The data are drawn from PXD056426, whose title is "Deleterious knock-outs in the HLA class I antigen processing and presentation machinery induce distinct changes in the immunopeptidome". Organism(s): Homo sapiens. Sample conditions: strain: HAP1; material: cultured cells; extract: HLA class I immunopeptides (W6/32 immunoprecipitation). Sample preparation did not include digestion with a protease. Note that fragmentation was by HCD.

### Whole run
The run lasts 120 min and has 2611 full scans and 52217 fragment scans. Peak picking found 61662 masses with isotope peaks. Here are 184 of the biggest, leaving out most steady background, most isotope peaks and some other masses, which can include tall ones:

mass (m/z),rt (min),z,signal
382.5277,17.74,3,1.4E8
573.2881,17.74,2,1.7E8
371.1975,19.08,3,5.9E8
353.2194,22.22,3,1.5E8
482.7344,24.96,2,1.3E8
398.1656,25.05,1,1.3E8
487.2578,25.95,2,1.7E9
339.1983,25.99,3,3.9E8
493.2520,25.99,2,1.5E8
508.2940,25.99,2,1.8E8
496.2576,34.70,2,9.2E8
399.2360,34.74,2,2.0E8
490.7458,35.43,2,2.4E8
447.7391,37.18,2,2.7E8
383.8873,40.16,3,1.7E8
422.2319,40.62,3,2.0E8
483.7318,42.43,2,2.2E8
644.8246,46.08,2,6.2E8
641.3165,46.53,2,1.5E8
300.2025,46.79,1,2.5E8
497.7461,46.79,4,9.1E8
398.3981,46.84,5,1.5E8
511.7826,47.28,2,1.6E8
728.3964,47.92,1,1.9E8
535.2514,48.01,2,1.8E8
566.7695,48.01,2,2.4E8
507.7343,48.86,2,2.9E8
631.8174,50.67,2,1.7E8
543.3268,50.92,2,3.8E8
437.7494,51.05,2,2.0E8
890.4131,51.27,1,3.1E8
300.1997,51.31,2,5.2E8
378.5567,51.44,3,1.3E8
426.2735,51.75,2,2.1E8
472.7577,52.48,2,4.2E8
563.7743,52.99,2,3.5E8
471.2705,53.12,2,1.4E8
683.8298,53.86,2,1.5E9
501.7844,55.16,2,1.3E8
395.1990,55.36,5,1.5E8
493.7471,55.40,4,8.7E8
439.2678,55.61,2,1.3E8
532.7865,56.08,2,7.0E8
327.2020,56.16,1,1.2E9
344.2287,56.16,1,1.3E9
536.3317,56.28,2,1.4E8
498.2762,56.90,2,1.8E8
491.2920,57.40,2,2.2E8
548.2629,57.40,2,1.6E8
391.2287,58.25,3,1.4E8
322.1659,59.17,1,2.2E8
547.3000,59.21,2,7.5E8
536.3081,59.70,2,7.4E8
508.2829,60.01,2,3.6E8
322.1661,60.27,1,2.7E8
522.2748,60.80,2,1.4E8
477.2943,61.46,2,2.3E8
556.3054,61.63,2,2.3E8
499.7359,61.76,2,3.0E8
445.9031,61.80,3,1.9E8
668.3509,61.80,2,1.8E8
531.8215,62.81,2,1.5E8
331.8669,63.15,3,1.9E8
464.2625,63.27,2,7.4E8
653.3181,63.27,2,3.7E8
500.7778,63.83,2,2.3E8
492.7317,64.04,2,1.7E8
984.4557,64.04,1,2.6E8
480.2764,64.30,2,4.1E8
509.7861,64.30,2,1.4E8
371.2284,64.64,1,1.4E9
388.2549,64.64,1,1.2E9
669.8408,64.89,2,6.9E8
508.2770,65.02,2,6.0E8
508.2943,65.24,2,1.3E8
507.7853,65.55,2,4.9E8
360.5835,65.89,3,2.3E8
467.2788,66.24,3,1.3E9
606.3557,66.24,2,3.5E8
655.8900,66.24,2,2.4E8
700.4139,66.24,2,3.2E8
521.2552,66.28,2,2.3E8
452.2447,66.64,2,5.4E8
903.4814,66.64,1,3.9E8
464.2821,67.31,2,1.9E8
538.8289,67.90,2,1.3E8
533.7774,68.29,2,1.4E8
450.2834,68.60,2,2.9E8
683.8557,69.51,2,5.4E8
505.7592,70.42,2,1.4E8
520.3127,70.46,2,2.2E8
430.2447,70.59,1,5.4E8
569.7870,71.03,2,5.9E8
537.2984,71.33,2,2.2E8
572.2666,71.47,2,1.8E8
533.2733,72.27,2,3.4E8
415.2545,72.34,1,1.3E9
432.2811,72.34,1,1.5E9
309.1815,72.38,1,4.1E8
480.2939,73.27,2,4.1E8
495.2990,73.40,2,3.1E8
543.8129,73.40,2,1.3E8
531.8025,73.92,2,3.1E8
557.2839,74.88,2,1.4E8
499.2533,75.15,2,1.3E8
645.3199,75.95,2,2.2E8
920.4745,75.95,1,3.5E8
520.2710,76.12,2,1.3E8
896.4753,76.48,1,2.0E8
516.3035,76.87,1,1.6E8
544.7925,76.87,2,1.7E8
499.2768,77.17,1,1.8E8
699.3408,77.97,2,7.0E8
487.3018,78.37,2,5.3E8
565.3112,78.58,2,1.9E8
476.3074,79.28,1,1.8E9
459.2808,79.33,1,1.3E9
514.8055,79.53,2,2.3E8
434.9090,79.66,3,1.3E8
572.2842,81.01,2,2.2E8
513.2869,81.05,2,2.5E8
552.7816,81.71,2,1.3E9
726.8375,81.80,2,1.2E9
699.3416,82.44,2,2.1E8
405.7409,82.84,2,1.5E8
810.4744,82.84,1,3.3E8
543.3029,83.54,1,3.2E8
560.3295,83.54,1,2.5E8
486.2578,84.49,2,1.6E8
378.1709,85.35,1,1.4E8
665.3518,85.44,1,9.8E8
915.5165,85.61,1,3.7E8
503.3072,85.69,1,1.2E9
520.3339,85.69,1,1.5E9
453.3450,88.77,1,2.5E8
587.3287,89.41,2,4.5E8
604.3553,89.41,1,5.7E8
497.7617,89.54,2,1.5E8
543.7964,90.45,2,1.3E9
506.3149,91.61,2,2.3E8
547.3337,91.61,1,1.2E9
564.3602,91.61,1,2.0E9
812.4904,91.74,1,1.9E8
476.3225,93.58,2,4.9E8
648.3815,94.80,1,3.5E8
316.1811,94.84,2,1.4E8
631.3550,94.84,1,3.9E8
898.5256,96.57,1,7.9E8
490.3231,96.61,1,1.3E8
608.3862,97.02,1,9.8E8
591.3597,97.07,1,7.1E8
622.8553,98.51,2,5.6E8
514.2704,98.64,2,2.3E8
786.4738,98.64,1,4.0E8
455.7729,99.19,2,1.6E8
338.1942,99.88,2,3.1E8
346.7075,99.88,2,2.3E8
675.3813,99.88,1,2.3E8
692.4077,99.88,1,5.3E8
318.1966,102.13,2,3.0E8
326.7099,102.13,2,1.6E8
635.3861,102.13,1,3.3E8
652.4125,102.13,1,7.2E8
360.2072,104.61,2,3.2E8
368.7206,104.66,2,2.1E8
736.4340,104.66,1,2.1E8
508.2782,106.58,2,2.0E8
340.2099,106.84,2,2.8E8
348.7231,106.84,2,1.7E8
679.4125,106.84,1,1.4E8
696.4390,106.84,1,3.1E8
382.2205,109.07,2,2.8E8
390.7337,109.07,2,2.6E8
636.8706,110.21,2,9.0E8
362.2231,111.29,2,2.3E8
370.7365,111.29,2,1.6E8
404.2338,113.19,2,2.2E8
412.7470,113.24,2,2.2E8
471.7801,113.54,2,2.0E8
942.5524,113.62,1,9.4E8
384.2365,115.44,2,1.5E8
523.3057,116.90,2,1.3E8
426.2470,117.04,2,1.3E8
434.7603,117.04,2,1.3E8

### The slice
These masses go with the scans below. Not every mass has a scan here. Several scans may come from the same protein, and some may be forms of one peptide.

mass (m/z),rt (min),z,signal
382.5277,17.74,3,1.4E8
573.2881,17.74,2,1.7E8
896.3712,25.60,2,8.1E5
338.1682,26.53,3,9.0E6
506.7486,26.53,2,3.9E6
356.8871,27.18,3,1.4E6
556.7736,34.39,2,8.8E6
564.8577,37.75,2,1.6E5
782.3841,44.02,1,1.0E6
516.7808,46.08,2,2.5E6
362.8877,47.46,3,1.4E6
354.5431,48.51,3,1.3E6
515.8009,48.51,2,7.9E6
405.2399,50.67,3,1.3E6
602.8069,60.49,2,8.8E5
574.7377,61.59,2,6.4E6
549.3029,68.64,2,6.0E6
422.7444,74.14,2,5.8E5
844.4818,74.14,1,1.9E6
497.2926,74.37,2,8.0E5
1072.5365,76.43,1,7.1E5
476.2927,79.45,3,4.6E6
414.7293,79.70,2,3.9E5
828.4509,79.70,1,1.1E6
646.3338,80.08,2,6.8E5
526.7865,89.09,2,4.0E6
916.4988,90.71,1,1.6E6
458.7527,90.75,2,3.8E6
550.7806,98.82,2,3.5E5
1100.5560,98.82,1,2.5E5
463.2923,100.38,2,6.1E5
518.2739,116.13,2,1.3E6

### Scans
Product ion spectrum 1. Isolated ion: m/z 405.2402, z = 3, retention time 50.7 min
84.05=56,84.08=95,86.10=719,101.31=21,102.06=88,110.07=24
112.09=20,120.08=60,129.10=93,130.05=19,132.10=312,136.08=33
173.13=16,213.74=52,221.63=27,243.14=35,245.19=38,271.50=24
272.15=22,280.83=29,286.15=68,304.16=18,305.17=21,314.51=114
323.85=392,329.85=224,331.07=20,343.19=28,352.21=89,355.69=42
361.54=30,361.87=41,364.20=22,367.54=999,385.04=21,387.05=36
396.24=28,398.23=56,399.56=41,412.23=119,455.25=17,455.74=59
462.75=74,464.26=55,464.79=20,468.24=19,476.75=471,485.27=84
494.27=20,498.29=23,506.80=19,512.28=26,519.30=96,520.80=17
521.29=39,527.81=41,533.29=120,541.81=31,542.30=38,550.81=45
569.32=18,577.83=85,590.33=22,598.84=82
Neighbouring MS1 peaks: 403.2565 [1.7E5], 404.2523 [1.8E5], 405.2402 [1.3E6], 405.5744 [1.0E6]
Putative IDs:
#1 RERERLELL: 95%
Fragment matches:
| m/z | ion |
|---|---|
| 86.10 | immonium L/I |
| 476.75 | b7-NH3++ |
| 132.10 | y1 |
| 533.29 | b8-NH3++ |
| 412.23 | b6-NH3++ |
| 102.06 | immonium E |
| 485.27 | b7++ |
| 286.15 | b2 |
| 84.05 | immonium E-H2O |
| 355.69 | b5-NH3++ |
| 399.56 | prec-NH3+++ |
| 245.19 | y2 |
| 541.81 | b8++ |
| 221.63 | b3++ |
| 364.20 | b5++ |
| 464.79 | y7++ |
| 112.09 | immonium R-NH3 |
| 520.80 | y8-NH3++ |

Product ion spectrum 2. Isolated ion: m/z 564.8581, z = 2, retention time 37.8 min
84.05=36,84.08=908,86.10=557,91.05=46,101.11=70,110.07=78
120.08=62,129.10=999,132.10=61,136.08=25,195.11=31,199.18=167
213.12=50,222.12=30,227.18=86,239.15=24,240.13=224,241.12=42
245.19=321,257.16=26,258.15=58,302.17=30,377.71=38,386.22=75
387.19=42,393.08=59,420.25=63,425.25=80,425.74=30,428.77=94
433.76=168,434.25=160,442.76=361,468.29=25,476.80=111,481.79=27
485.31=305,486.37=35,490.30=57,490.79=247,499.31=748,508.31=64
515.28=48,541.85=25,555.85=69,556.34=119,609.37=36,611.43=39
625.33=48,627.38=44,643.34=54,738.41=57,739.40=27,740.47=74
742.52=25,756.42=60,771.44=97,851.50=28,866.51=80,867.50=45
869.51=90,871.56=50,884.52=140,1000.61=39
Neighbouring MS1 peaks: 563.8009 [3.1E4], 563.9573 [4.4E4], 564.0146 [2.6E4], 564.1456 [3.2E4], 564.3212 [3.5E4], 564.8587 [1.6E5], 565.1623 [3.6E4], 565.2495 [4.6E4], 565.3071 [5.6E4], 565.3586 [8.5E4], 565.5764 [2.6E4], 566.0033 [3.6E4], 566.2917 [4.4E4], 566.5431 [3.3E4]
Putative IDs:
#1 KEEKQKLIL: 99%
Fragment matches:
| m/z | ion |
|---|---|
| 84.08 | immonium K-NH3 |
| 499.31 | b8++ |
| 86.10 | immonium L/I |
| 442.76 | b7++ |
| 245.19 | y2 |
| 490.79 | b8-NH3++ |
| 240.13 | b2-H2O |
| 433.76 | b7-H2O++ |
| 434.25 | b7-NH3++ |
| 884.52 | b7 |
| 556.34 | prec-NH3++ |
| 771.44 | b6 |
| 227.18 | y2-H2O |
| 866.51 | b7-H2O |
| 386.22 | b6++ |
| 101.11 | a1 |
| 555.85 | prec-H2O++ |
| 132.10 | y1 |
| 258.15 | b2 |
| 490.30 | b8-H2O++ |
| 643.34 | b5 |
| 871.56 | y7 |
| 515.28 | b4 |
| 625.33 | b5-H2O |
| 867.50 | b7-NH3 |
| 387.19 | b3 |
| 241.12 | b2-NH3 |
| 1000.61 | y8 |
| 377.71 | b6-NH3++ |
| 84.05 | immonium E-H2O |
| 486.37 | y4 |
| 257.16 | internal KQ |
| 742.52 | y6 |

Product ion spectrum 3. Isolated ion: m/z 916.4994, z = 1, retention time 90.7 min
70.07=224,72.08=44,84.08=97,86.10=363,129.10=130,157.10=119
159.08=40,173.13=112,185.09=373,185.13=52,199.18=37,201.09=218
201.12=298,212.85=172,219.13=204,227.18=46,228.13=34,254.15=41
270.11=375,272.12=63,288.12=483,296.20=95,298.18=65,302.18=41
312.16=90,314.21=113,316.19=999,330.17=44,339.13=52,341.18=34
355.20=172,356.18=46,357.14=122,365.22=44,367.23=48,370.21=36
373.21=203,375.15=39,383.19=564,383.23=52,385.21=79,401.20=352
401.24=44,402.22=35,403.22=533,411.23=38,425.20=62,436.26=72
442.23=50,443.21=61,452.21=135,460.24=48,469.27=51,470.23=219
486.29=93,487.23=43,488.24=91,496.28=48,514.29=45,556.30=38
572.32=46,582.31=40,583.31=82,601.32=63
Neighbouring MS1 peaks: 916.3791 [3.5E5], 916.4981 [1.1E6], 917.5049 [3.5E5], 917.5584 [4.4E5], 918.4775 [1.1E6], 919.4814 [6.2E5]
Putative IDs:
#1 AESIISPSL: 99%
Fragment matches:
| m/z | ion |
|---|---|
| 316.19 | y3 |
| 383.19 | b4-H2O |
| 403.22 | y4 |
| 288.12 | b3 |
| 185.09 | internal SP |
| 86.10 | immonium L/I |
| 401.20 | b4 |
| 201.12 | y2-H2O |
| 70.07 | immonium P |
| 201.09 | b2 |
| 219.13 | y2 |
| 373.21 | a4 |
| 157.10 | internal SP-CO |
| 314.21 | internal SII |
| 296.20 | internal SII-H2O |
| 486.29 | a5 |
| 312.16 | internal ESI-H2O |
| 583.31 | b6-H2O |
| 385.21 | y4-H2O |
| 298.18 | y3-H2O |
| 601.32 | b6 |
| 272.12 | internal SPS |
| 496.28 | b5-H2O |
| 227.18 | internal II |
| 514.29 | b5 |
| 401.24 | internal SIIS |
| 330.17 | internal ESI |
| 199.18 | internal II-CO |

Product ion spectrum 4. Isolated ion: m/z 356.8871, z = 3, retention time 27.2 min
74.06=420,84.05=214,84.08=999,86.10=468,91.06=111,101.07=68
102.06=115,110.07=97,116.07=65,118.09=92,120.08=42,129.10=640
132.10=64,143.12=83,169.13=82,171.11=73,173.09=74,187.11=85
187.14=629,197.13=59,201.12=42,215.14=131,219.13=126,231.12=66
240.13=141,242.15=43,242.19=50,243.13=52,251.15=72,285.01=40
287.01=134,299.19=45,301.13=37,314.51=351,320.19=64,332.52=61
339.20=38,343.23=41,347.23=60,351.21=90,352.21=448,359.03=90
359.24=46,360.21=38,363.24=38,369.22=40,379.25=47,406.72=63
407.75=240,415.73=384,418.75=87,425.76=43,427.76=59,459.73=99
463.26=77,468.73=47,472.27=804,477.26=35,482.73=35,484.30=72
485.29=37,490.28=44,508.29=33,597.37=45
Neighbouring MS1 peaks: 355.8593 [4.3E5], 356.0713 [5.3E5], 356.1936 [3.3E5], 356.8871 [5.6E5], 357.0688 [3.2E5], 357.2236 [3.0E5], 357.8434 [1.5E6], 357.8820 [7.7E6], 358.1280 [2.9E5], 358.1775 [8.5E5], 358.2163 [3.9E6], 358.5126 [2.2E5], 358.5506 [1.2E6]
Putative IDs:
#1 TLEKHLKTV: 95%
Fragment matches:
| m/z | ion |
|---|---|
| 84.08 | immonium K-NH3 |
| 187.14 | a2 |
| 86.10 | immonium L/I |
| 74.06 | a1 |
| 84.05 | immonium E-H2O |
| 215.14 | b2 |
| 219.13 | y2 |
| 102.06 | immonium E |
| 110.07 | immonium H |
| 118.09 | y1 |
| 351.21 | prec-NH3+++ |
| 418.75 | y7-H2O++ |
| 484.30 | y8++ |
| 347.23 | y3 |
| 197.13 | b2-H2O |
| 427.76 | y7++ |
| 379.25 | internal KHL |
| 597.37 | y5 |
| 299.19 | y5++ |
| 425.76 | b7++ |
| 201.12 | y2-H2O |
| 363.24 | y6++ |
| 508.29 | internal LEKH |

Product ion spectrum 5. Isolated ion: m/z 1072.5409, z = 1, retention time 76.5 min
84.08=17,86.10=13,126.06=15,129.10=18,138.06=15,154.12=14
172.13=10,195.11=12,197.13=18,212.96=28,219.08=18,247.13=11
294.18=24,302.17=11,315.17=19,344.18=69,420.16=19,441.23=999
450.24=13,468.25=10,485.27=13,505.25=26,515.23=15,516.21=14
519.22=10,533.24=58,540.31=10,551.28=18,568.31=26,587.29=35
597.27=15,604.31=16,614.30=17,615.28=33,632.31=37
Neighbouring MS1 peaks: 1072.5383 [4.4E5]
Putative IDs:
#1 AM(ox)SNLVPPVE: 99%
Fragment matches:
| m/z | ion |
|---|---|
| 441.23 | y4 |
| 344.18 | y3 |
| 533.24 | b5 |
| 632.31 | b6 |
| 615.28 | b6-NH3 |
| 568.31 | b6-CH4SO |
| 505.25 | a5 |
| 294.18 | internal VPP |
| 315.17 | internal SNL |
| 420.16 | b4 |
| 219.08 | b2 |
| 197.13 | internal VP |
| 614.30 | b6-H2O |
| 604.31 | a6 |
| 515.23 | b5-H2O |
| 516.21 | b5-NH3 |
| 86.10 | immonium L/I |
| 195.11 | internal PP |
| 247.13 | y2 |
| 540.31 | y5 |

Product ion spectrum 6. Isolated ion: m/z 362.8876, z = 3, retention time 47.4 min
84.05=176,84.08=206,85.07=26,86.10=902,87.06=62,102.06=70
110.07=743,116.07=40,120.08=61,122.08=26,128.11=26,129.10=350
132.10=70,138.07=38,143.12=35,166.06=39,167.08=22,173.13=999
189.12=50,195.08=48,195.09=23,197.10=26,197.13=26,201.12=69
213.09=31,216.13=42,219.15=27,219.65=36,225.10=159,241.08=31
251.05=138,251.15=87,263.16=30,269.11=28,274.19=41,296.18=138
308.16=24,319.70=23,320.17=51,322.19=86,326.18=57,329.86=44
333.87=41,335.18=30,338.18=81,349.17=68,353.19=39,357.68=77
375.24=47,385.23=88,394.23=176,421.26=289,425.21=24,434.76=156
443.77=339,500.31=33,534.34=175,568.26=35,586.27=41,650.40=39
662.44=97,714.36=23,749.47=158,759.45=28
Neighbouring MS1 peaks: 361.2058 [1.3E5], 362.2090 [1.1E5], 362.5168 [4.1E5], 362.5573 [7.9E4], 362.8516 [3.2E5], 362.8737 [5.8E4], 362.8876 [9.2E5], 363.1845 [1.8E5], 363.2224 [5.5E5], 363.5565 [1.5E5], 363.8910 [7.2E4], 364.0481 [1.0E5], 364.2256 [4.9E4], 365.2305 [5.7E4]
Putative IDs:
#1 SLHSKLFRV: 90%
#2 SLHSKFIRV: 10%
Fragment matches for the first candidate:
| m/z | ion |
|---|---|
| 173.13 | a2 |
| 86.10 | immonium L/I |
| 110.07 | immonium H |
| 443.77 | y7++ |
| 421.26 | y3 |
| 84.08 | immonium K-NH3 |
| 534.34 | y4 |
| 225.10 | internal HS |
| 749.47 | y6 |
| 434.76 | y7-H2O++ |
| 296.18 | y7+++ |
| 662.44 | y5 |
| 251.15 | internal LH |
| 338.18 | b3 |
| 201.12 | b2 |
| 120.08 | immonium F |
| 320.17 | b3-H2O |
| 375.24 | y6++ |
| 216.13 | internal SK |
| 333.87 | y8+++ |
| 274.19 | y2 |
| 353.19 | internal HSK |
| 500.31 | y8++ |
| 335.18 | internal HSK-H2O |
| 197.10 | internal HS-CO |
| 425.21 | b4 |

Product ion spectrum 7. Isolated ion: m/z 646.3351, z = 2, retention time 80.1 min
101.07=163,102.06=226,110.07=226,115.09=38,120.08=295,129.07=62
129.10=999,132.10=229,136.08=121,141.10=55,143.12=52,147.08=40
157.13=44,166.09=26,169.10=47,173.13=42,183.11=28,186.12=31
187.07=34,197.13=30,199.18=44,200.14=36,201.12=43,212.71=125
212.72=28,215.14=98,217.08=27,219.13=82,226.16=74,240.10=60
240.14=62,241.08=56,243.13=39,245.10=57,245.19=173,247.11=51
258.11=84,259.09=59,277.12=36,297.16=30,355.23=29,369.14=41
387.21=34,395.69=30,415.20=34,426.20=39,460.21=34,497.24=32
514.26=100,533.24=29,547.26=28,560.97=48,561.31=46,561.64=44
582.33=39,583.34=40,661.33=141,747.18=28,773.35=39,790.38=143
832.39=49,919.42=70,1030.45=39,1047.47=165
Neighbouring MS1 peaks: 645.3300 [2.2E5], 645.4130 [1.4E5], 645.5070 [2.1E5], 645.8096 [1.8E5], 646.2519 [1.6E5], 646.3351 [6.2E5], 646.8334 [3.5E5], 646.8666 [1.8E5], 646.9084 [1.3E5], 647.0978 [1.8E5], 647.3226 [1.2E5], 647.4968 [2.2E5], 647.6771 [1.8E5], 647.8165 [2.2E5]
Putative IDs:
#1 KEANAFEEQLL: 99%
Fragment matches:
| m/z | ion |
|---|---|
| 120.08 | immonium F |
| 132.10 | y1 |
| 102.06 | immonium E |
| 245.19 | y2 |
| 1047.47 | b9 |
| 101.07 | immonium Q |
| 790.38 | b7 |
| 661.33 | b6 |
| 514.26 | b5 |
| 919.42 | b8 |
| 240.14 | b2-H2O |
| 426.20 | b4-NH3 |
| 1030.45 | b9-NH3 |
| 773.35 | b7-NH3 |
| 460.21 | b8++ |
| 497.24 | b5-NH3 |
| 395.69 | b7++ |
| 355.23 | y3-H2O |

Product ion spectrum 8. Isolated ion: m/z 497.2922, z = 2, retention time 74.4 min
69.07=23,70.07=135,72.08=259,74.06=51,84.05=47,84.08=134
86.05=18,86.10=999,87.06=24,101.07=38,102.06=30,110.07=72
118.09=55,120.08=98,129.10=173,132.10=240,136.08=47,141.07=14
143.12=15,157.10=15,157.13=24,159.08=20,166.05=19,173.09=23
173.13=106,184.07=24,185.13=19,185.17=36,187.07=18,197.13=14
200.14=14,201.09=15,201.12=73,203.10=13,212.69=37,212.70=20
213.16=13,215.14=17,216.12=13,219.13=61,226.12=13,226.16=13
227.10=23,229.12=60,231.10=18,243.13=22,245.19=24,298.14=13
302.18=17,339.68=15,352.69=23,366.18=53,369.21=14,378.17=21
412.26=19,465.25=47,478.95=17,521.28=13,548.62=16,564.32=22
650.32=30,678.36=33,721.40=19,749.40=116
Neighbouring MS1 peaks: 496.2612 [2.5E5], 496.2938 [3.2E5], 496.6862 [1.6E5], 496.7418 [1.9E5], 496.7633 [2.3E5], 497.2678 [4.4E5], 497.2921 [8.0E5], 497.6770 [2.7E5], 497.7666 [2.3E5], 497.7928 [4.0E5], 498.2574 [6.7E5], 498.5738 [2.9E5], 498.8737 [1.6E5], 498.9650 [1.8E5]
Putative IDs:
#1 VEHVVNAIL: 99%
Fragment matches:
| m/z | ion |
|---|---|
| 86.10 | immonium L/I |
| 72.08 | immonium V |
| 132.10 | y1 |
| 749.40 | b7 |
| 201.12 | a2 |
| 110.07 | immonium H |
| 229.12 | b2 |
| 366.18 | b3 |
| 465.25 | b4 |
| 84.05 | immonium E-H2O |
| 678.36 | b6 |
| 102.06 | immonium E |
| 87.06 | immonium N |
| 157.13 | internal AI-CO |
| 245.19 | y2 |
| 564.32 | b5 |
| 185.13 | internal AI |
| 412.26 | y4-H2O |
| 721.40 | a7 |
| 339.68 | b6++ |

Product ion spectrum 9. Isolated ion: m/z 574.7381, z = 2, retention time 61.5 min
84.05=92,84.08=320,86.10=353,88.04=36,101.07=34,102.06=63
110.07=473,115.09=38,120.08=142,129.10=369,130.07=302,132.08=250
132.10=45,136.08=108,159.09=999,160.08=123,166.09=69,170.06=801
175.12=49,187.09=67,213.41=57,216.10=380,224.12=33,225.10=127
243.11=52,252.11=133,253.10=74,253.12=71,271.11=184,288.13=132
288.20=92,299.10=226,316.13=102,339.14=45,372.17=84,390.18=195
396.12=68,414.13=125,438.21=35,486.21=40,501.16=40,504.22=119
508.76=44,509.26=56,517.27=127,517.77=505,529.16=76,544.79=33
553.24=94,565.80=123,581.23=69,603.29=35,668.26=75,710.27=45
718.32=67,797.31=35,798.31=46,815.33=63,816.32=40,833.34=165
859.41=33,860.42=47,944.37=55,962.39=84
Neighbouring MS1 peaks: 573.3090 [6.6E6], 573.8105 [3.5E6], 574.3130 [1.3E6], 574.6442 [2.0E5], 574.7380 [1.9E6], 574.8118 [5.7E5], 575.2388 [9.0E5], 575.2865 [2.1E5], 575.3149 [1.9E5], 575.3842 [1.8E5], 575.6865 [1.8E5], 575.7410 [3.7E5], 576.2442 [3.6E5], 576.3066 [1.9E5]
Putative IDs:
#1 WEDDVNHSF: 99%
Fragment matches:
| m/z | ion |
|---|---|
| 159.09 | immonium W |
| 110.07 | immonium H |
| 390.18 | y3 |
| 833.34 | y7 |
| 120.08 | immonium F |
| 288.13 | a2 |
| 504.22 | y4 |
| 316.13 | b2 |
| 84.05 | immonium E-H2O |
| 962.39 | y8 |
| 372.17 | y3-H2O |
| 253.12 | y2 |
| 166.09 | y1 |
| 718.32 | y6 |
| 815.33 | y7-H2O |
| 102.06 | immonium E |
| 944.37 | y8-H2O |
| 339.14 | internal NHS |
| 816.32 | y7-NH3 |
| 486.21 | y4-H2O |
| 88.04 | immonium D |
| 438.21 | internal VNHS |
| 603.29 | y5 |

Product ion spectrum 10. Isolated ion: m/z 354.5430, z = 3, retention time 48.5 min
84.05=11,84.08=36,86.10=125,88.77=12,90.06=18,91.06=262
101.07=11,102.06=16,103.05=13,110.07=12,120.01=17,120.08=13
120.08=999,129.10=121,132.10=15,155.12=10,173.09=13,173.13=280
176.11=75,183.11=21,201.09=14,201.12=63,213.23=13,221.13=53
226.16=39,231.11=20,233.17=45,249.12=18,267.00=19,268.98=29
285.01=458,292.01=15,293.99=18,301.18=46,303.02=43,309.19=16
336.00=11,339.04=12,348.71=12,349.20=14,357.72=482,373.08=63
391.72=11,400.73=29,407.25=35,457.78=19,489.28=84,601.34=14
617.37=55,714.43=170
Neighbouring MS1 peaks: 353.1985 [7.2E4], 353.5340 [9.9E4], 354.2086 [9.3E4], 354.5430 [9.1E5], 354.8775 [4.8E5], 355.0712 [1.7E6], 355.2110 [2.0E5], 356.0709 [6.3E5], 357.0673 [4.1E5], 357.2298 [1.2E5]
Putative IDs:
#1 FTVPKNRSL: 99%
Fragment matches:
| m/z | ion |
|---|---|
| 120.08 | immonium F |
| 357.72 | y6++ |
| 714.43 | y6 |
| 86.10 | immonium L/I |
| 489.28 | y4 |
| 201.12 | y2-H2O |
| 617.37 | y5 |
| 221.13 | a2 |
| 226.16 | internal PK |
| 84.08 | immonium K-NH3 |
| 407.25 | y7++ |
| 231.11 | b2-H2O |
| 457.78 | y8++ |
| 249.12 | b2 |
| 309.19 | y5++ |
| 132.10 | y1 |
| 349.20 | y6-NH3++ |
| 348.71 | y6-H2O++ |

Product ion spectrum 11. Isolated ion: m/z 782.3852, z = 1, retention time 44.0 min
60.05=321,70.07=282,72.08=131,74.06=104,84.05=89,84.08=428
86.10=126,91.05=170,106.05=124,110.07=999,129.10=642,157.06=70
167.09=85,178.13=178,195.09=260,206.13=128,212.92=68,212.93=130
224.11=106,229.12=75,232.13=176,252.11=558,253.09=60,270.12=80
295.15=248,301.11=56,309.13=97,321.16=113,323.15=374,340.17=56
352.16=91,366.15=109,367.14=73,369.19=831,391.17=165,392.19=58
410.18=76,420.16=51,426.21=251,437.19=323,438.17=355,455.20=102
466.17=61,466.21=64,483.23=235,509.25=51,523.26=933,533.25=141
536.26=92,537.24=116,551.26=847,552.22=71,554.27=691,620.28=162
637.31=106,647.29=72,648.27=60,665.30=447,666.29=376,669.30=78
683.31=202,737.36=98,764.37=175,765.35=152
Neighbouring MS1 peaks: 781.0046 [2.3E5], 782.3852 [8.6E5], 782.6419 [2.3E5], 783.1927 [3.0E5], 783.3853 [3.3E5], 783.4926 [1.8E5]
Putative IDs:
#1 LDAGGHNV: 99%
Fragment matches:
| m/z | ion |
|---|---|
| 110.07 | immonium H |
| 523.26 | a6 |
| 551.26 | b6 |
| 369.19 | y3 |
| 554.27 | y6 |
| 252.11 | internal HN |
| 665.30 | b7 |
| 323.15 | internal AGGH |
| 195.09 | internal GH |
| 426.21 | y4 |
| 483.23 | y5 |
| 232.13 | y2 |
| 764.37 | prec-H2O |
| 765.35 | prec-NH3 |
| 533.25 | b6-H2O |
| 72.08 | immonium V |
| 86.10 | immonium L/I |
| 537.24 | y6-NH3 |
| 366.15 | internal GGHN |
| 224.11 | internal HN-CO |
| 637.31 | a7 |
| 309.13 | internal GHN |
| 167.09 | internal GH-CO |
| 669.30 | y7 |
| 229.12 | b2 |
| 647.29 | b7-H2O |
| 466.21 | y5-NH3 |
| 648.27 | b7-NH3 |
| 301.11 | internal DAGG |

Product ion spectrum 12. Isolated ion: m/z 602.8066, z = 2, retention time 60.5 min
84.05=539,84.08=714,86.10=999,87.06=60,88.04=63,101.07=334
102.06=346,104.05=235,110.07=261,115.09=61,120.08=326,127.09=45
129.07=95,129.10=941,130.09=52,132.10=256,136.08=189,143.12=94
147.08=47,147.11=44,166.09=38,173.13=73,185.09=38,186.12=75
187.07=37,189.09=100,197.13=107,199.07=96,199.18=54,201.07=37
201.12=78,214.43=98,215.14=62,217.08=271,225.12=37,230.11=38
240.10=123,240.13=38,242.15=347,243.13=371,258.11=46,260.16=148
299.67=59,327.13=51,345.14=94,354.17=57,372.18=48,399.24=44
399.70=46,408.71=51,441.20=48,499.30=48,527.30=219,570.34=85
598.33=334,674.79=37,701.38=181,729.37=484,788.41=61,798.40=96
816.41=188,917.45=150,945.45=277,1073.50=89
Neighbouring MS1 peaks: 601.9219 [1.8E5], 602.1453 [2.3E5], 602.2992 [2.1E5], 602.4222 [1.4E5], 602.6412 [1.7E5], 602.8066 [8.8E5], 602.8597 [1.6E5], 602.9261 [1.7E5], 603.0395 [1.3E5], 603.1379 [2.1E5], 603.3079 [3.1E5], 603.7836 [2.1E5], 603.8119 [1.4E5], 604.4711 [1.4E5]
Putative IDs:
#1 RELQAMSEQL: 99%
Fragment matches:
| m/z | ion |
|---|---|
| 86.10 | immonium L/I |
| 84.05 | immonium E-H2O |
| 729.37 | b6 |
| 243.13 | y2-NH3 |
| 242.15 | y2-H2O |
| 102.06 | immonium E |
| 598.33 | b5 |
| 101.07 | immonium Q |
| 945.45 | b8 |
| 132.10 | y1 |
| 104.05 | immonium M |
| 527.30 | b4 |
| 816.41 | b7 |
| 701.38 | a6 |
| 917.45 | a8 |
| 260.16 | y2 |
| 798.40 | b7-H2O |
| 345.14 | internal SEQ |
| 1073.50 | b9 |
| 570.34 | a5 |
| 788.41 | a7 |
| 299.67 | b5++ |
| 408.71 | b7++ |
| 327.13 | internal SEQ-H2O |
| 499.30 | a4 |
| 372.18 | y3-NH3 |
| 399.70 | b7-H2O++ |
| 399.24 | b3 |

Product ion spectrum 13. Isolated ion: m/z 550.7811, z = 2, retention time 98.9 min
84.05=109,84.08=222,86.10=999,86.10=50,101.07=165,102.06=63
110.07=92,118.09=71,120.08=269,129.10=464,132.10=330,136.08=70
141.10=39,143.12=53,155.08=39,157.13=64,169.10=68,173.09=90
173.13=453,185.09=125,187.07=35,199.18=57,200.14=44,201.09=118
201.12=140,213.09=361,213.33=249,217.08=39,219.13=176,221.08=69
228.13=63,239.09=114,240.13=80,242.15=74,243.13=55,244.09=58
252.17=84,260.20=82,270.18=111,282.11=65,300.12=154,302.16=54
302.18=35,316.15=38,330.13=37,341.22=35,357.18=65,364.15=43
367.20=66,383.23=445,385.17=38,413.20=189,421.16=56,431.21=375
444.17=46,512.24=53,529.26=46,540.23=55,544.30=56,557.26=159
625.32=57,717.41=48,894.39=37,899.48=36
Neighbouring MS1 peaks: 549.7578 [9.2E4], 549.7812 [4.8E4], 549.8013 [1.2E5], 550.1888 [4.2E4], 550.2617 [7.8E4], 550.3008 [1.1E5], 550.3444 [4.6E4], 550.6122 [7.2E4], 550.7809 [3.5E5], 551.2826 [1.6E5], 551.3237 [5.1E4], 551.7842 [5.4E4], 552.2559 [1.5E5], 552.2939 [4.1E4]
Putative IDs:
#1 AEENLIPDSL: 99%
Fragment matches:
| m/z | ion |
|---|---|
| 86.10 | immonium L/I |
| 431.21 | y4 |
| 132.10 | y1 |
| 413.20 | y4-H2O |
| 219.13 | y2 |
| 557.26 | b5 |
| 300.12 | internal PDS |
| 201.12 | y2-H2O |
| 201.09 | b2 |
| 84.05 | immonium E-H2O |
| 173.09 | a2 |
| 282.11 | internal PDS-H2O |
| 357.18 | internal ENL |
| 102.06 | immonium E |
| 544.30 | y5 |
| 540.23 | b5-NH3 |
| 444.17 | b4 |
| 529.26 | a5 |
| 316.15 | y3-H2O |
| 330.13 | b3 |
| 341.22 | internal NLI |

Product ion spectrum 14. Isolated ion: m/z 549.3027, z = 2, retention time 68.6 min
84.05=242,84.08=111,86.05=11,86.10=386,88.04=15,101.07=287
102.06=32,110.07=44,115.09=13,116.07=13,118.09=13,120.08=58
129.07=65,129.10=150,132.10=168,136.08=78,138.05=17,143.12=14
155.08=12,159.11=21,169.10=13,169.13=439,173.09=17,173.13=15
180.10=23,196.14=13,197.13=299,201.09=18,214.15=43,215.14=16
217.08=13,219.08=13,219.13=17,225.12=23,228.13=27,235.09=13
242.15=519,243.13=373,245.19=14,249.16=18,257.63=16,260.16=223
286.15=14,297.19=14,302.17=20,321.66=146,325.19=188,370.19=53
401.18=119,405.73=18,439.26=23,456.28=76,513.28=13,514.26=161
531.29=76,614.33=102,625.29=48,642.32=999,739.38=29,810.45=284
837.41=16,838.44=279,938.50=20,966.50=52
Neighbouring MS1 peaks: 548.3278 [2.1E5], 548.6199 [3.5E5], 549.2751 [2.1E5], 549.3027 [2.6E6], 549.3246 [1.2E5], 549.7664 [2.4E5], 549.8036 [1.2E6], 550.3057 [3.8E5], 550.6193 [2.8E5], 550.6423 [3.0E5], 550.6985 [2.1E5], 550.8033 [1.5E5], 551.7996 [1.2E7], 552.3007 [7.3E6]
Putative IDs:
#1 REDLQPVQI: 99%
Fragment matches:
| m/z | ion |
|---|---|
| 642.32 | b5 |
| 242.15 | y2-H2O |
| 169.13 | internal PV-CO |
| 86.10 | immonium L/I |
| 243.13 | y2-NH3 |
| 197.13 | internal PV |
| 101.07 | immonium Q |
| 810.45 | a7 |
| 838.44 | b7 |
| 84.05 | immonium E-H2O |
| 260.16 | y2 |
| 325.19 | internal QPV |
| 132.10 | y1 |
| 514.26 | b4 |
| 321.66 | b5++ |
| 401.18 | b3 |
| 614.33 | a5 |
| 456.28 | y4 |
| 370.19 | b6++ |
| 966.50 | b8 |
| 625.29 | b5-NH3 |
| 102.06 | immonium E |
| 739.38 | b6 |
| 228.13 | internal VQ |
| 439.26 | y4-NH3 |
| 938.50 | a8 |
| 257.63 | b4++ |
| 88.04 | immonium D |
| 286.15 | b2 |

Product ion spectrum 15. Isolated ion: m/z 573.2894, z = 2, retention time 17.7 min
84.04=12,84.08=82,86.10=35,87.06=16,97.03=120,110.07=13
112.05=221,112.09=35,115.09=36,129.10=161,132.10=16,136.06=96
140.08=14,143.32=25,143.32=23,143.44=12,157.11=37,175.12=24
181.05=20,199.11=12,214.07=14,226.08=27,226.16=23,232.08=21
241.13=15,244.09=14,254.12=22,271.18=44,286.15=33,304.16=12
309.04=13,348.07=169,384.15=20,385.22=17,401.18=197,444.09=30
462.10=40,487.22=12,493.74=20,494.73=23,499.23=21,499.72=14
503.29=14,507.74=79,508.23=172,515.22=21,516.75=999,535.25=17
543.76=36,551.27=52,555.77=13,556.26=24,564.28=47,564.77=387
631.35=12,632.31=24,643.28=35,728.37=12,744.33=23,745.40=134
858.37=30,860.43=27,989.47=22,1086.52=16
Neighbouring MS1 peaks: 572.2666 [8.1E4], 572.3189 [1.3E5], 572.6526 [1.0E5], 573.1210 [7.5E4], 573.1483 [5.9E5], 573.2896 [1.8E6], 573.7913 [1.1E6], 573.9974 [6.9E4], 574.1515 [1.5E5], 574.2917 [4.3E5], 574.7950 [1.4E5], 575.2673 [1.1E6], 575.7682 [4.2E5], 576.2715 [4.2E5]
Putative IDs:
#1 REDNQTNRL: 99%
Fragment matches:
| m/z | ion |
|---|---|
| 564.77 | prec-NH3++ |
| 401.18 | b3 |
| 745.40 | y6 |
| 507.74 | b8++ |
| 564.28 | prec-H2O++ |
| 271.18 | y2-NH3 |
| 112.09 | immonium R-NH3 |
| 86.10 | immonium L/I |
| 643.28 | b5 |
| 286.15 | b2 |
| 858.37 | b7 |
| 860.43 | y7 |
| 744.33 | b6 |
| 989.47 | y8 |
| 499.23 | b8-NH3++ |
| 515.22 | b4 |
| 384.15 | b3-NH3 |
| 385.22 | y3-NH3 |
| 87.06 | immonium N |
| 132.10 | y1 |
| 503.29 | y4 |
| 728.37 | y6-NH3 |
| 631.35 | y5 |
| 84.04 | immonium E-H2O |

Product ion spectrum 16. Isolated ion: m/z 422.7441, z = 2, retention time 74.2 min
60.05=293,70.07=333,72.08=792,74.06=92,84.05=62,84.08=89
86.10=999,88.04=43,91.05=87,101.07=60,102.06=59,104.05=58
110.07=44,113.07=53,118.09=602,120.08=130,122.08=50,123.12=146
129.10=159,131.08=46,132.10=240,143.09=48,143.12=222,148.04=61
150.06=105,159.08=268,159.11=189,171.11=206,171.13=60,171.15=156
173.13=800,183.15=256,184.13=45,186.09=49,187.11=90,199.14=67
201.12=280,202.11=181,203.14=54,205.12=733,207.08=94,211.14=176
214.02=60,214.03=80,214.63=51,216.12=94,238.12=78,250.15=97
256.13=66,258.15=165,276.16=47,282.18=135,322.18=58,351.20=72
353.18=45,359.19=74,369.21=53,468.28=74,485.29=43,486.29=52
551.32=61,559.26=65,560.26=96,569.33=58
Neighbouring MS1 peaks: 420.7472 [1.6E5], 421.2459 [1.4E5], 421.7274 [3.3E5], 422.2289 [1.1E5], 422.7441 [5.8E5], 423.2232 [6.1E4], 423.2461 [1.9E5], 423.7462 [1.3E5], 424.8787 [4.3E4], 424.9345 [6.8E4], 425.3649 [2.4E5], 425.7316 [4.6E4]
Putative IDs:
#1 TVGTPIASV: 99%
Fragment matches:
| m/z | ion |
|---|---|
| 86.10 | immonium L/I |
| 173.13 | a2 |
| 72.08 | immonium V |
| 205.12 | y2 |
| 118.09 | y1 |
| 70.07 | immonium P |
| 60.05 | immonium S |
| 201.12 | b2 |
| 159.08 | internal GT |
| 183.15 | internal PI-CO |
| 211.14 | internal PI |
| 258.15 | b3 |
| 282.18 | internal PIA |
| 74.06 | a1 |
| 187.11 | y2-H2O |
| 238.12 | internal GTP-H2O |
| 359.19 | b4 |
| 468.28 | y5-H2O |
| 256.13 | internal GTP |
| 551.32 | b6-H2O |
| 569.33 | b6 |
| 369.21 | internal GTPI |
| 486.29 | y5 |
| 276.16 | y3 |
| 131.08 | internal GT-CO |

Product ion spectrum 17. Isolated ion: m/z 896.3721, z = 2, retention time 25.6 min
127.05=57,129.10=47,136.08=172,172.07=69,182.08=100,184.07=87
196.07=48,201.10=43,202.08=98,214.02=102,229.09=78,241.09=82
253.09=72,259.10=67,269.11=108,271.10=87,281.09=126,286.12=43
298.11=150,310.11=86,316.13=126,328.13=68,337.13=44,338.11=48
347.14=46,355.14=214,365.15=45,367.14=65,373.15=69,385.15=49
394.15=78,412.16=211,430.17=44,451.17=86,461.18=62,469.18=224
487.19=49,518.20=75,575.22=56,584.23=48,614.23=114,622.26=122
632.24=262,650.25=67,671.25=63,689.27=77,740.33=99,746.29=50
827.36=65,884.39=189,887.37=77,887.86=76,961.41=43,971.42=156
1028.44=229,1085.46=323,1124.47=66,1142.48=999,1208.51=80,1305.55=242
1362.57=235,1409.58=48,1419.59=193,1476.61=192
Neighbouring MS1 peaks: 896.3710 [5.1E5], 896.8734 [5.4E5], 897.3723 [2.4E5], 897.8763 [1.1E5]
Putative IDs:
#1 GGGGSGGGYGGGSGSRGGSGGSY: 99%
Fragment matches:
| m/z | ion |
|---|---|
| 1142.48 | y14 |
| 1085.46 | y13 |
| 632.24 | b9-H2O |
| 1305.55 | y15 |
| 1362.57 | y16 |
| 1028.44 | y12 |
| 469.18 | b8-H2O |
| 355.14 | b6-H2O |
| 412.16 | b7-H2O |
| 1419.59 | y17 |
| 1476.61 | y18 |
| 884.39 | y10 |
| 136.08 | immonium Y |
| 971.42 | y11 |
| 298.11 | b5-H2O |
| 316.13 | b5 |
| 622.26 | a9 |
| 269.11 | y2 |
| 182.08 | y1 |
| 740.33 | y8 |
| 202.08 | internal GGS |
| 184.07 | internal GGS-H2O |
| 1208.51 | b16 |
| 229.09 | b4 |
| 689.27 | b10-H2O |
| 887.37 | prec-H2O++ |
| 887.86 | prec-NH3++ |
| 172.07 | b3 |
| 373.15 | b6 |
| 650.25 | b9 |
| 259.10 | internal GGGS |
| 1124.47 | y14-H2O |
| 827.36 | y9 |
| 746.29 | b11-H2O |
| 487.19 | b8 |
| 584.23 | y7 |
| 1409.58 | b19 |
| 365.15 | y4-H2O |
| 430.17 | b7 |
| 201.10 | a4 |

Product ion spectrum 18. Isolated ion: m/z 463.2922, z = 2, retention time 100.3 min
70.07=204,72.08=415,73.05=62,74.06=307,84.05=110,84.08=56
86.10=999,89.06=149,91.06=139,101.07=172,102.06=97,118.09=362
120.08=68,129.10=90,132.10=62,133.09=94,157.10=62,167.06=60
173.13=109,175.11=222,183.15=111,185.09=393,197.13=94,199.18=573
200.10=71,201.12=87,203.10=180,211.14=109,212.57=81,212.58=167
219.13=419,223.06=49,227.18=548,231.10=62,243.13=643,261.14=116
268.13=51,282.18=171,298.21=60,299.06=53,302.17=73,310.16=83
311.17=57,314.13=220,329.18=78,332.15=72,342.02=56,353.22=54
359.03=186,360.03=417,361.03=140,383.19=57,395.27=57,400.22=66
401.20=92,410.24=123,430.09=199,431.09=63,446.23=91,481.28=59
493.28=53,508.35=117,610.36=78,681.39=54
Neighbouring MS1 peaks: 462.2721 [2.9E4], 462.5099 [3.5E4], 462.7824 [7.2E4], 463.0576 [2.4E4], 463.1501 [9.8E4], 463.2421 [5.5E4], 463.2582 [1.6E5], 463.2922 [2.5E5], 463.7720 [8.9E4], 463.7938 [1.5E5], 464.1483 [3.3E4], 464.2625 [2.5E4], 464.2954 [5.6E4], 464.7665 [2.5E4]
Putative IDs:
#1 LLAPLAQTV: 99%
Fragment matches:
| m/z | ion |
|---|---|
| 86.10 | immonium L/I |
| 199.18 | a2 |
| 227.18 | b2 |
| 219.13 | y2 |
| 72.08 | immonium V |
| 118.09 | y1 |
| 74.06 | immonium T |
| 70.07 | immonium P |
| 101.07 | immonium Q |
| 282.18 | internal LAP |
| 410.24 | internal PLAQ |
| 508.35 | b5 |
| 183.15 | internal PL-CO |
| 84.05 | immonium Q-NH3 |
| 211.14 | internal PL |
| 401.20 | y4-NH3 |
| 201.12 | y2-H2O |
| 329.18 | y3-H2O |
| 610.36 | y6-H2O |
| 200.10 | internal AQ |
| 400.22 | y4-H2O |
| 298.21 | b3 |
| 395.27 | b4 |
| 353.22 | internal APLA |
| 681.39 | y7-H2O |

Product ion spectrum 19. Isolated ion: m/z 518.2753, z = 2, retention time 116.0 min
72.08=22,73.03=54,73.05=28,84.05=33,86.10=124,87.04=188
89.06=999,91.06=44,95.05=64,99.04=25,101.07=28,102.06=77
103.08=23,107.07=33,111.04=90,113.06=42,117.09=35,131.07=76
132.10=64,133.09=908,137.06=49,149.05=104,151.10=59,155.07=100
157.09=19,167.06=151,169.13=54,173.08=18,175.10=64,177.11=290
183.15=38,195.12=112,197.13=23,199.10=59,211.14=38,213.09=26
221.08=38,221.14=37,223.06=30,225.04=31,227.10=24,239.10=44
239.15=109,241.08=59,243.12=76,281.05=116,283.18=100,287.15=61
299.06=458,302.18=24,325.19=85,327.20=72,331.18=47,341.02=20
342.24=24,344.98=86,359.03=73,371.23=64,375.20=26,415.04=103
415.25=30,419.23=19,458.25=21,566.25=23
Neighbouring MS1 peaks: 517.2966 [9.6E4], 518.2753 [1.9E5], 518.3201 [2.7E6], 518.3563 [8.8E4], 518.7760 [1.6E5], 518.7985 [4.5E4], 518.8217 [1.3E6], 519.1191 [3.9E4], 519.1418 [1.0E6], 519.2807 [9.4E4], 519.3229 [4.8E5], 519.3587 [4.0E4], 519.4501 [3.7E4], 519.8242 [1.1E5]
Putative IDs:
#1 (pyro)-QEEPVQPLL: 50%
Fragment matches:
| m/z | ion |
|---|---|
| 86.10 | immonium L/I |
| 102.06 | immonium E |
| 132.10 | y1 |
| 241.08 | b2 |
| 84.05 | a1 |
| 101.07 | immonium Q |
| 213.09 | a2 |
| 342.24 | y3 |
| 566.25 | b5 |
| 72.08 | immonium V |

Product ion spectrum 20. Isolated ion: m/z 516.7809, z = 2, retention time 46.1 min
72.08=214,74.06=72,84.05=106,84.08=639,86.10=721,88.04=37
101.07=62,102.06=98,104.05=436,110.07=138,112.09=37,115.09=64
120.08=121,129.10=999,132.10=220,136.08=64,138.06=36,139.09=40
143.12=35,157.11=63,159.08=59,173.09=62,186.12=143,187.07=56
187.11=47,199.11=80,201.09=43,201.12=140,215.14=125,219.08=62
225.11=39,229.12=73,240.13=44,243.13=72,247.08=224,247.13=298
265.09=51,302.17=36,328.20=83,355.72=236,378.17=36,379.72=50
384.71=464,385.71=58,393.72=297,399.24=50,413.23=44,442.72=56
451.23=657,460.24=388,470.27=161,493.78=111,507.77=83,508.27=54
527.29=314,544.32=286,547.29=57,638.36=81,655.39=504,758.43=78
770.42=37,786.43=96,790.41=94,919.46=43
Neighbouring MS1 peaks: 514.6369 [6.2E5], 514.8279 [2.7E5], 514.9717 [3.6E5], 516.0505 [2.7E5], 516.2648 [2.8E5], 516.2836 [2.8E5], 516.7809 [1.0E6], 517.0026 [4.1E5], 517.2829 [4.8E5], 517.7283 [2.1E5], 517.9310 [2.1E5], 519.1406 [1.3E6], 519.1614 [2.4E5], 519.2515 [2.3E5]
Putative IDs:
#1 REIAGKMDL: 99%
Fragment matches:
| m/z | ion |
|---|---|
| 86.10 | immonium L/I |
| 451.23 | b8++ |
| 84.08 | immonium K-NH3 |
| 655.39 | b6 |
| 384.71 | b7-H2O++ |
| 104.05 | immonium M |
| 527.29 | b5 |
| 247.13 | y2 |
| 393.72 | b7++ |
| 247.08 | internal MD |
| 132.10 | y1 |
| 470.27 | b4 |
| 186.12 | internal GK |
| 215.14 | internal EI-CO |
| 84.05 | immonium E-H2O |
| 102.06 | immonium E |
| 786.43 | b7 |
| 507.77 | prec-H2O++ |
| 328.20 | b6++ |
| 638.36 | b6-NH3 |
| 758.43 | a7 |
| 229.12 | y2-H2O |
| 243.13 | internal EI |
| 219.08 | internal MD-CO |
| 442.72 | b8-NH3++ |
| 508.27 | prec-NH3++ |
| 399.24 | b3 |
| 112.09 | immonium R-NH3 |
| 88.04 | immonium D |
| 378.17 | y3 |

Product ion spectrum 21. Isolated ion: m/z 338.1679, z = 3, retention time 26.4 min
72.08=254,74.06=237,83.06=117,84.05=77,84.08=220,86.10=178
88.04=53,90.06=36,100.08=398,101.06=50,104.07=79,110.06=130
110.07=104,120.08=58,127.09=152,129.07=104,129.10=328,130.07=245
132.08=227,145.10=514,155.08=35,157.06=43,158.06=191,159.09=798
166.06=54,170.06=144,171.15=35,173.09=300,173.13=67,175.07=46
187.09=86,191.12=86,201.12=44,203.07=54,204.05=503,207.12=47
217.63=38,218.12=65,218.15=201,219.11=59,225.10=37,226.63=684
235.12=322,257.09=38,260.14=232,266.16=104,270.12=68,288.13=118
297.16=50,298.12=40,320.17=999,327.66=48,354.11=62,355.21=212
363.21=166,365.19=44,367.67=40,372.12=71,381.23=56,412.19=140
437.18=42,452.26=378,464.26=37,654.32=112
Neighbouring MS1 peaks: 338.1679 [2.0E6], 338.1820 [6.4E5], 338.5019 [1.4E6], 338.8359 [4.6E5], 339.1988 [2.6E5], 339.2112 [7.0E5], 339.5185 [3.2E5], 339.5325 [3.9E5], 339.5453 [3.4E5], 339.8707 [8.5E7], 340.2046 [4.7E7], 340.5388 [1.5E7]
Putative IDs:
#1 ATWSDPHKA: 99%
Fragment matches:
| m/z | ion |
|---|---|
| 159.09 | immonium W |
| 226.63 | y4++ |
| 145.10 | a2 |
| 452.26 | y4 |
| 173.09 | b2 |
| 74.06 | immonium T |
| 84.08 | immonium K-NH3 |
| 355.21 | y3 |
| 218.15 | y2 |
| 363.21 | internal PHK |
| 412.19 | y7-NH3++ |
| 654.32 | y6 |
| 110.07 | immonium H |
| 218.12 | y4-NH3++ |
| 88.04 | immonium D |
| 327.66 | y6++ |
| 201.12 | y2-NH3 |
| 437.18 | internal SDPH |
| 90.06 | y1 |
| 155.08 | b2-H2O |

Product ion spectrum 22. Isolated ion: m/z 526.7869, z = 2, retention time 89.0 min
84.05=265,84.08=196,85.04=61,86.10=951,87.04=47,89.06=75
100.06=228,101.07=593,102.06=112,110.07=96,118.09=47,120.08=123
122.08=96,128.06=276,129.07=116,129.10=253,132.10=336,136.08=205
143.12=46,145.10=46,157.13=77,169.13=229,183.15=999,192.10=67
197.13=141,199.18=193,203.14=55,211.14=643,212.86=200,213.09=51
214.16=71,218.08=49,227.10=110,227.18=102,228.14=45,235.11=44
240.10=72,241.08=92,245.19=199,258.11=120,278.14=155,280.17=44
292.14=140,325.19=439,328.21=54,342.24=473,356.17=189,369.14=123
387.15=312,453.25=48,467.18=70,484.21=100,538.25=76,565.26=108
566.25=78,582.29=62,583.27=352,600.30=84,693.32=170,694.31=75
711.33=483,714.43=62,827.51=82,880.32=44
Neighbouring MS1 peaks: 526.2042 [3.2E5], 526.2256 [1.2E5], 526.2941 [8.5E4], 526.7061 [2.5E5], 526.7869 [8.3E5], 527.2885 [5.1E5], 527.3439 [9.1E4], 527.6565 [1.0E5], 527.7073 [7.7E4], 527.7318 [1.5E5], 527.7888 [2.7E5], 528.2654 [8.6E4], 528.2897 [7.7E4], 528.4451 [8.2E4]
Putative IDs:
#1 QEEPVQPLL: 99%
Fragment matches:
| m/z | ion |
|---|---|
| 183.15 | internal PL-CO |
| 86.10 | immonium L/I |
| 211.14 | internal PL |
| 101.07 | a1 |
| 711.33 | b6 |
| 342.24 | y3 |
| 325.19 | internal PVQ |
| 583.27 | b5 |
| 132.10 | y1 |
| 387.15 | b3 |
| 84.05 | immonium E-H2O |
| 169.13 | internal PV-CO |
| 245.19 | y2 |
| 693.32 | b6-H2O |
| 197.13 | internal PV |
| 369.14 | b3-H2O |
| 258.11 | b2 |
| 102.06 | immonium E |
| 227.10 | internal EP |
| 565.26 | b5-H2O |
| 227.18 | y2-H2O |
| 484.21 | b4 |
| 241.08 | b2-NH3 |
| 566.25 | b5-NH3 |
| 694.31 | b6-NH3 |
| 240.10 | b2-H2O |
| 467.18 | b4-NH3 |
| 228.14 | internal VQ |

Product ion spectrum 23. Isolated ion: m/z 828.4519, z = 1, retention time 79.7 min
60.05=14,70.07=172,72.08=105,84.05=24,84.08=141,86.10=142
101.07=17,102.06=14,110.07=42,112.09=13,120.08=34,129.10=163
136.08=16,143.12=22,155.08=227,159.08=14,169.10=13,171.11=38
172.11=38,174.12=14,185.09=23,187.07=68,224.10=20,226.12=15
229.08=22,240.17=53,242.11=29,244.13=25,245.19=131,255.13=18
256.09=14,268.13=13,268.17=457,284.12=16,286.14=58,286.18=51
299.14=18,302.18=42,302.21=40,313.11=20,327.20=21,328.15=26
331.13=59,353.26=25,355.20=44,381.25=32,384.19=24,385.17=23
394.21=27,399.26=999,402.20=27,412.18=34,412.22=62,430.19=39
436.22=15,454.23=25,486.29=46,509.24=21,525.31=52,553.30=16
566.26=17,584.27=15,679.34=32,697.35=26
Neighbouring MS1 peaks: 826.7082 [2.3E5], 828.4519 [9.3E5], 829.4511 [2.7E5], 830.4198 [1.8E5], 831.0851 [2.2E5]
Putative IDs:
#1 GEVGSPGLL: 99%
Fragment matches:
| m/z | ion |
|---|---|
| 399.26 | y4 |
| 268.17 | internal PGL |
| 155.08 | internal PG |
| 70.07 | immonium P |
| 86.10 | immonium L/I |
| 245.19 | y2 |
| 72.08 | immonium V |
| 187.07 | b2 |
| 286.14 | b3 |
| 525.31 | y6-H2O |
| 486.29 | y5 |
| 355.20 | internal SPGL |
| 302.21 | y3 |
| 430.19 | b5 |
| 171.11 | internal GL |
| 412.18 | b5-H2O |
| 679.34 | b8-H2O |
| 381.25 | y4-H2O |
| 242.11 | internal GSP |
| 402.20 | a5 |
| 697.35 | b8 |
| 244.13 | internal VGS |
| 84.05 | immonium E-H2O |
| 185.09 | internal SP |
| 143.12 | internal GL-CO |
| 509.24 | b6-H2O |
| 224.10 | internal GSP-H2O |
| 299.14 | internal GSPG |
| 566.26 | b7-H2O |
| 226.12 | internal VGS-H2O |
| 584.27 | b7 |
| 102.06 | immonium E |
| 159.08 | a2 |
| 60.05 | immonium S |

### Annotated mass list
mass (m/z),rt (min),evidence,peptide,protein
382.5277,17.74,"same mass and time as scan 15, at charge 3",REDNQTNRL,GNAS
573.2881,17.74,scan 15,REDNQTNRL,GNAS
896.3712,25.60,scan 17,GGGGSGGGYGGGSGSRGGSGGSY,"KRT9 (or a close relative), a contaminant"
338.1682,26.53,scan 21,ATWSDPHKA,DCXR
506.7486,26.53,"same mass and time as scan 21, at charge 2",ATWSDPHKA,DCXR
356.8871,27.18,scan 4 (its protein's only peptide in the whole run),TLEKHLKTV,CENPI (rests on one peptide)
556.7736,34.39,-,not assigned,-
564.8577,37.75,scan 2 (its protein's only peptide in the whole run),KEEKQKLIL,MKRN1 (rests on one peptide)
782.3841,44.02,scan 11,LDAGGHNV,PSMD1
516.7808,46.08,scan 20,REIAGKMDL,ARHGEF18
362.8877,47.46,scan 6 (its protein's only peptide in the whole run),SLHSKLFRV,ATOSA (rests on one peptide)
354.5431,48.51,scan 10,FTVPKNRSL,MYB
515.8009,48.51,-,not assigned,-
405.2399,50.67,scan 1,RERERLELL,ARHGEF18
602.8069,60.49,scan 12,RELQAMSEQL,RANBP9
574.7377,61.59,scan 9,WEDDVNHSF,ANLN
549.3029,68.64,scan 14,REDLQPVQI,IPO4
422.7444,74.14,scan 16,TVGTPIASV,PSMD1
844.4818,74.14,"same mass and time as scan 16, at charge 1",TVGTPIASV,PSMD1
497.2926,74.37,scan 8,VEHVVNAIL,DCXR
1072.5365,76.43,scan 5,AM(ox)SNLVPPVE,GNAS
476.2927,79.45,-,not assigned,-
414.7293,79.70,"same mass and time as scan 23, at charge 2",GEVGSPGLL,IPO4
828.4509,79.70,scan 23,GEVGSPGLL,IPO4
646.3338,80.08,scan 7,KEANAFEEQLL,BUB1
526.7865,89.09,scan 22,QEEPVQPLL,SLC7A6OS
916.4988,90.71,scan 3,AESIISPSL,ZNF507
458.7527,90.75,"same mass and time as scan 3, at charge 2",AESIISPSL,ZNF507
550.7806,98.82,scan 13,AEENLIPDSL,ZNF507
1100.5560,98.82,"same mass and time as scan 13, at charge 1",AEENLIPDSL,ZNF507
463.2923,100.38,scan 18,LLAPLAQTV,ANLN
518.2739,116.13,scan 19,(pyro)-QEEPVQPLL (only a guess),"SLC7A6OS, if the peptide is right"

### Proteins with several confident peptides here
- Scans 1 and 20: 2 peptides of Rho guanine nucleotide exchange factor 18 (ARHGEF18, Q6ZSZ5). These scans cover residues 655-663 and 1132-1140 of its 1361 residues.
- Scans 3 and 13: 2 peptides of Zinc finger protein 507 (ZNF507, Q8TCN5). These scans cover residues 23-31 and 368-377 of its 953 residues.
- Scans 5 and 15: 2 peptides of Guanine nucleotide-binding protein G(s) subunit alpha isoforms short (GNAS, P63092). These scans cover residues 109-118 and 258-266 of its 394 residues.
- Scans 8 and 21: 2 peptides of L-xylulose reductase (DCXR, Q7Z4W1). These scans cover residues 189-197 and 212-220 of its 244 residues.
- Scans 9 and 18: 2 peptides of Anillin (ANLN, Q9NQW6). These scans cover residues 212-220 and 609-617 of its 1124 residues.
- Scans 11 and 16: 2 peptides of 26S proteasome non-ATPase regulatory subunit 1 (PSMD1, Q99460). These scans cover residues 270-278 and 737-744 of its 953 residues.
- Scans 14 and 23: 2 peptides of Importin-4 (IPO4, Q8TEX9). These scans cover residues 169-177 and 534-542 of its 1081 residues.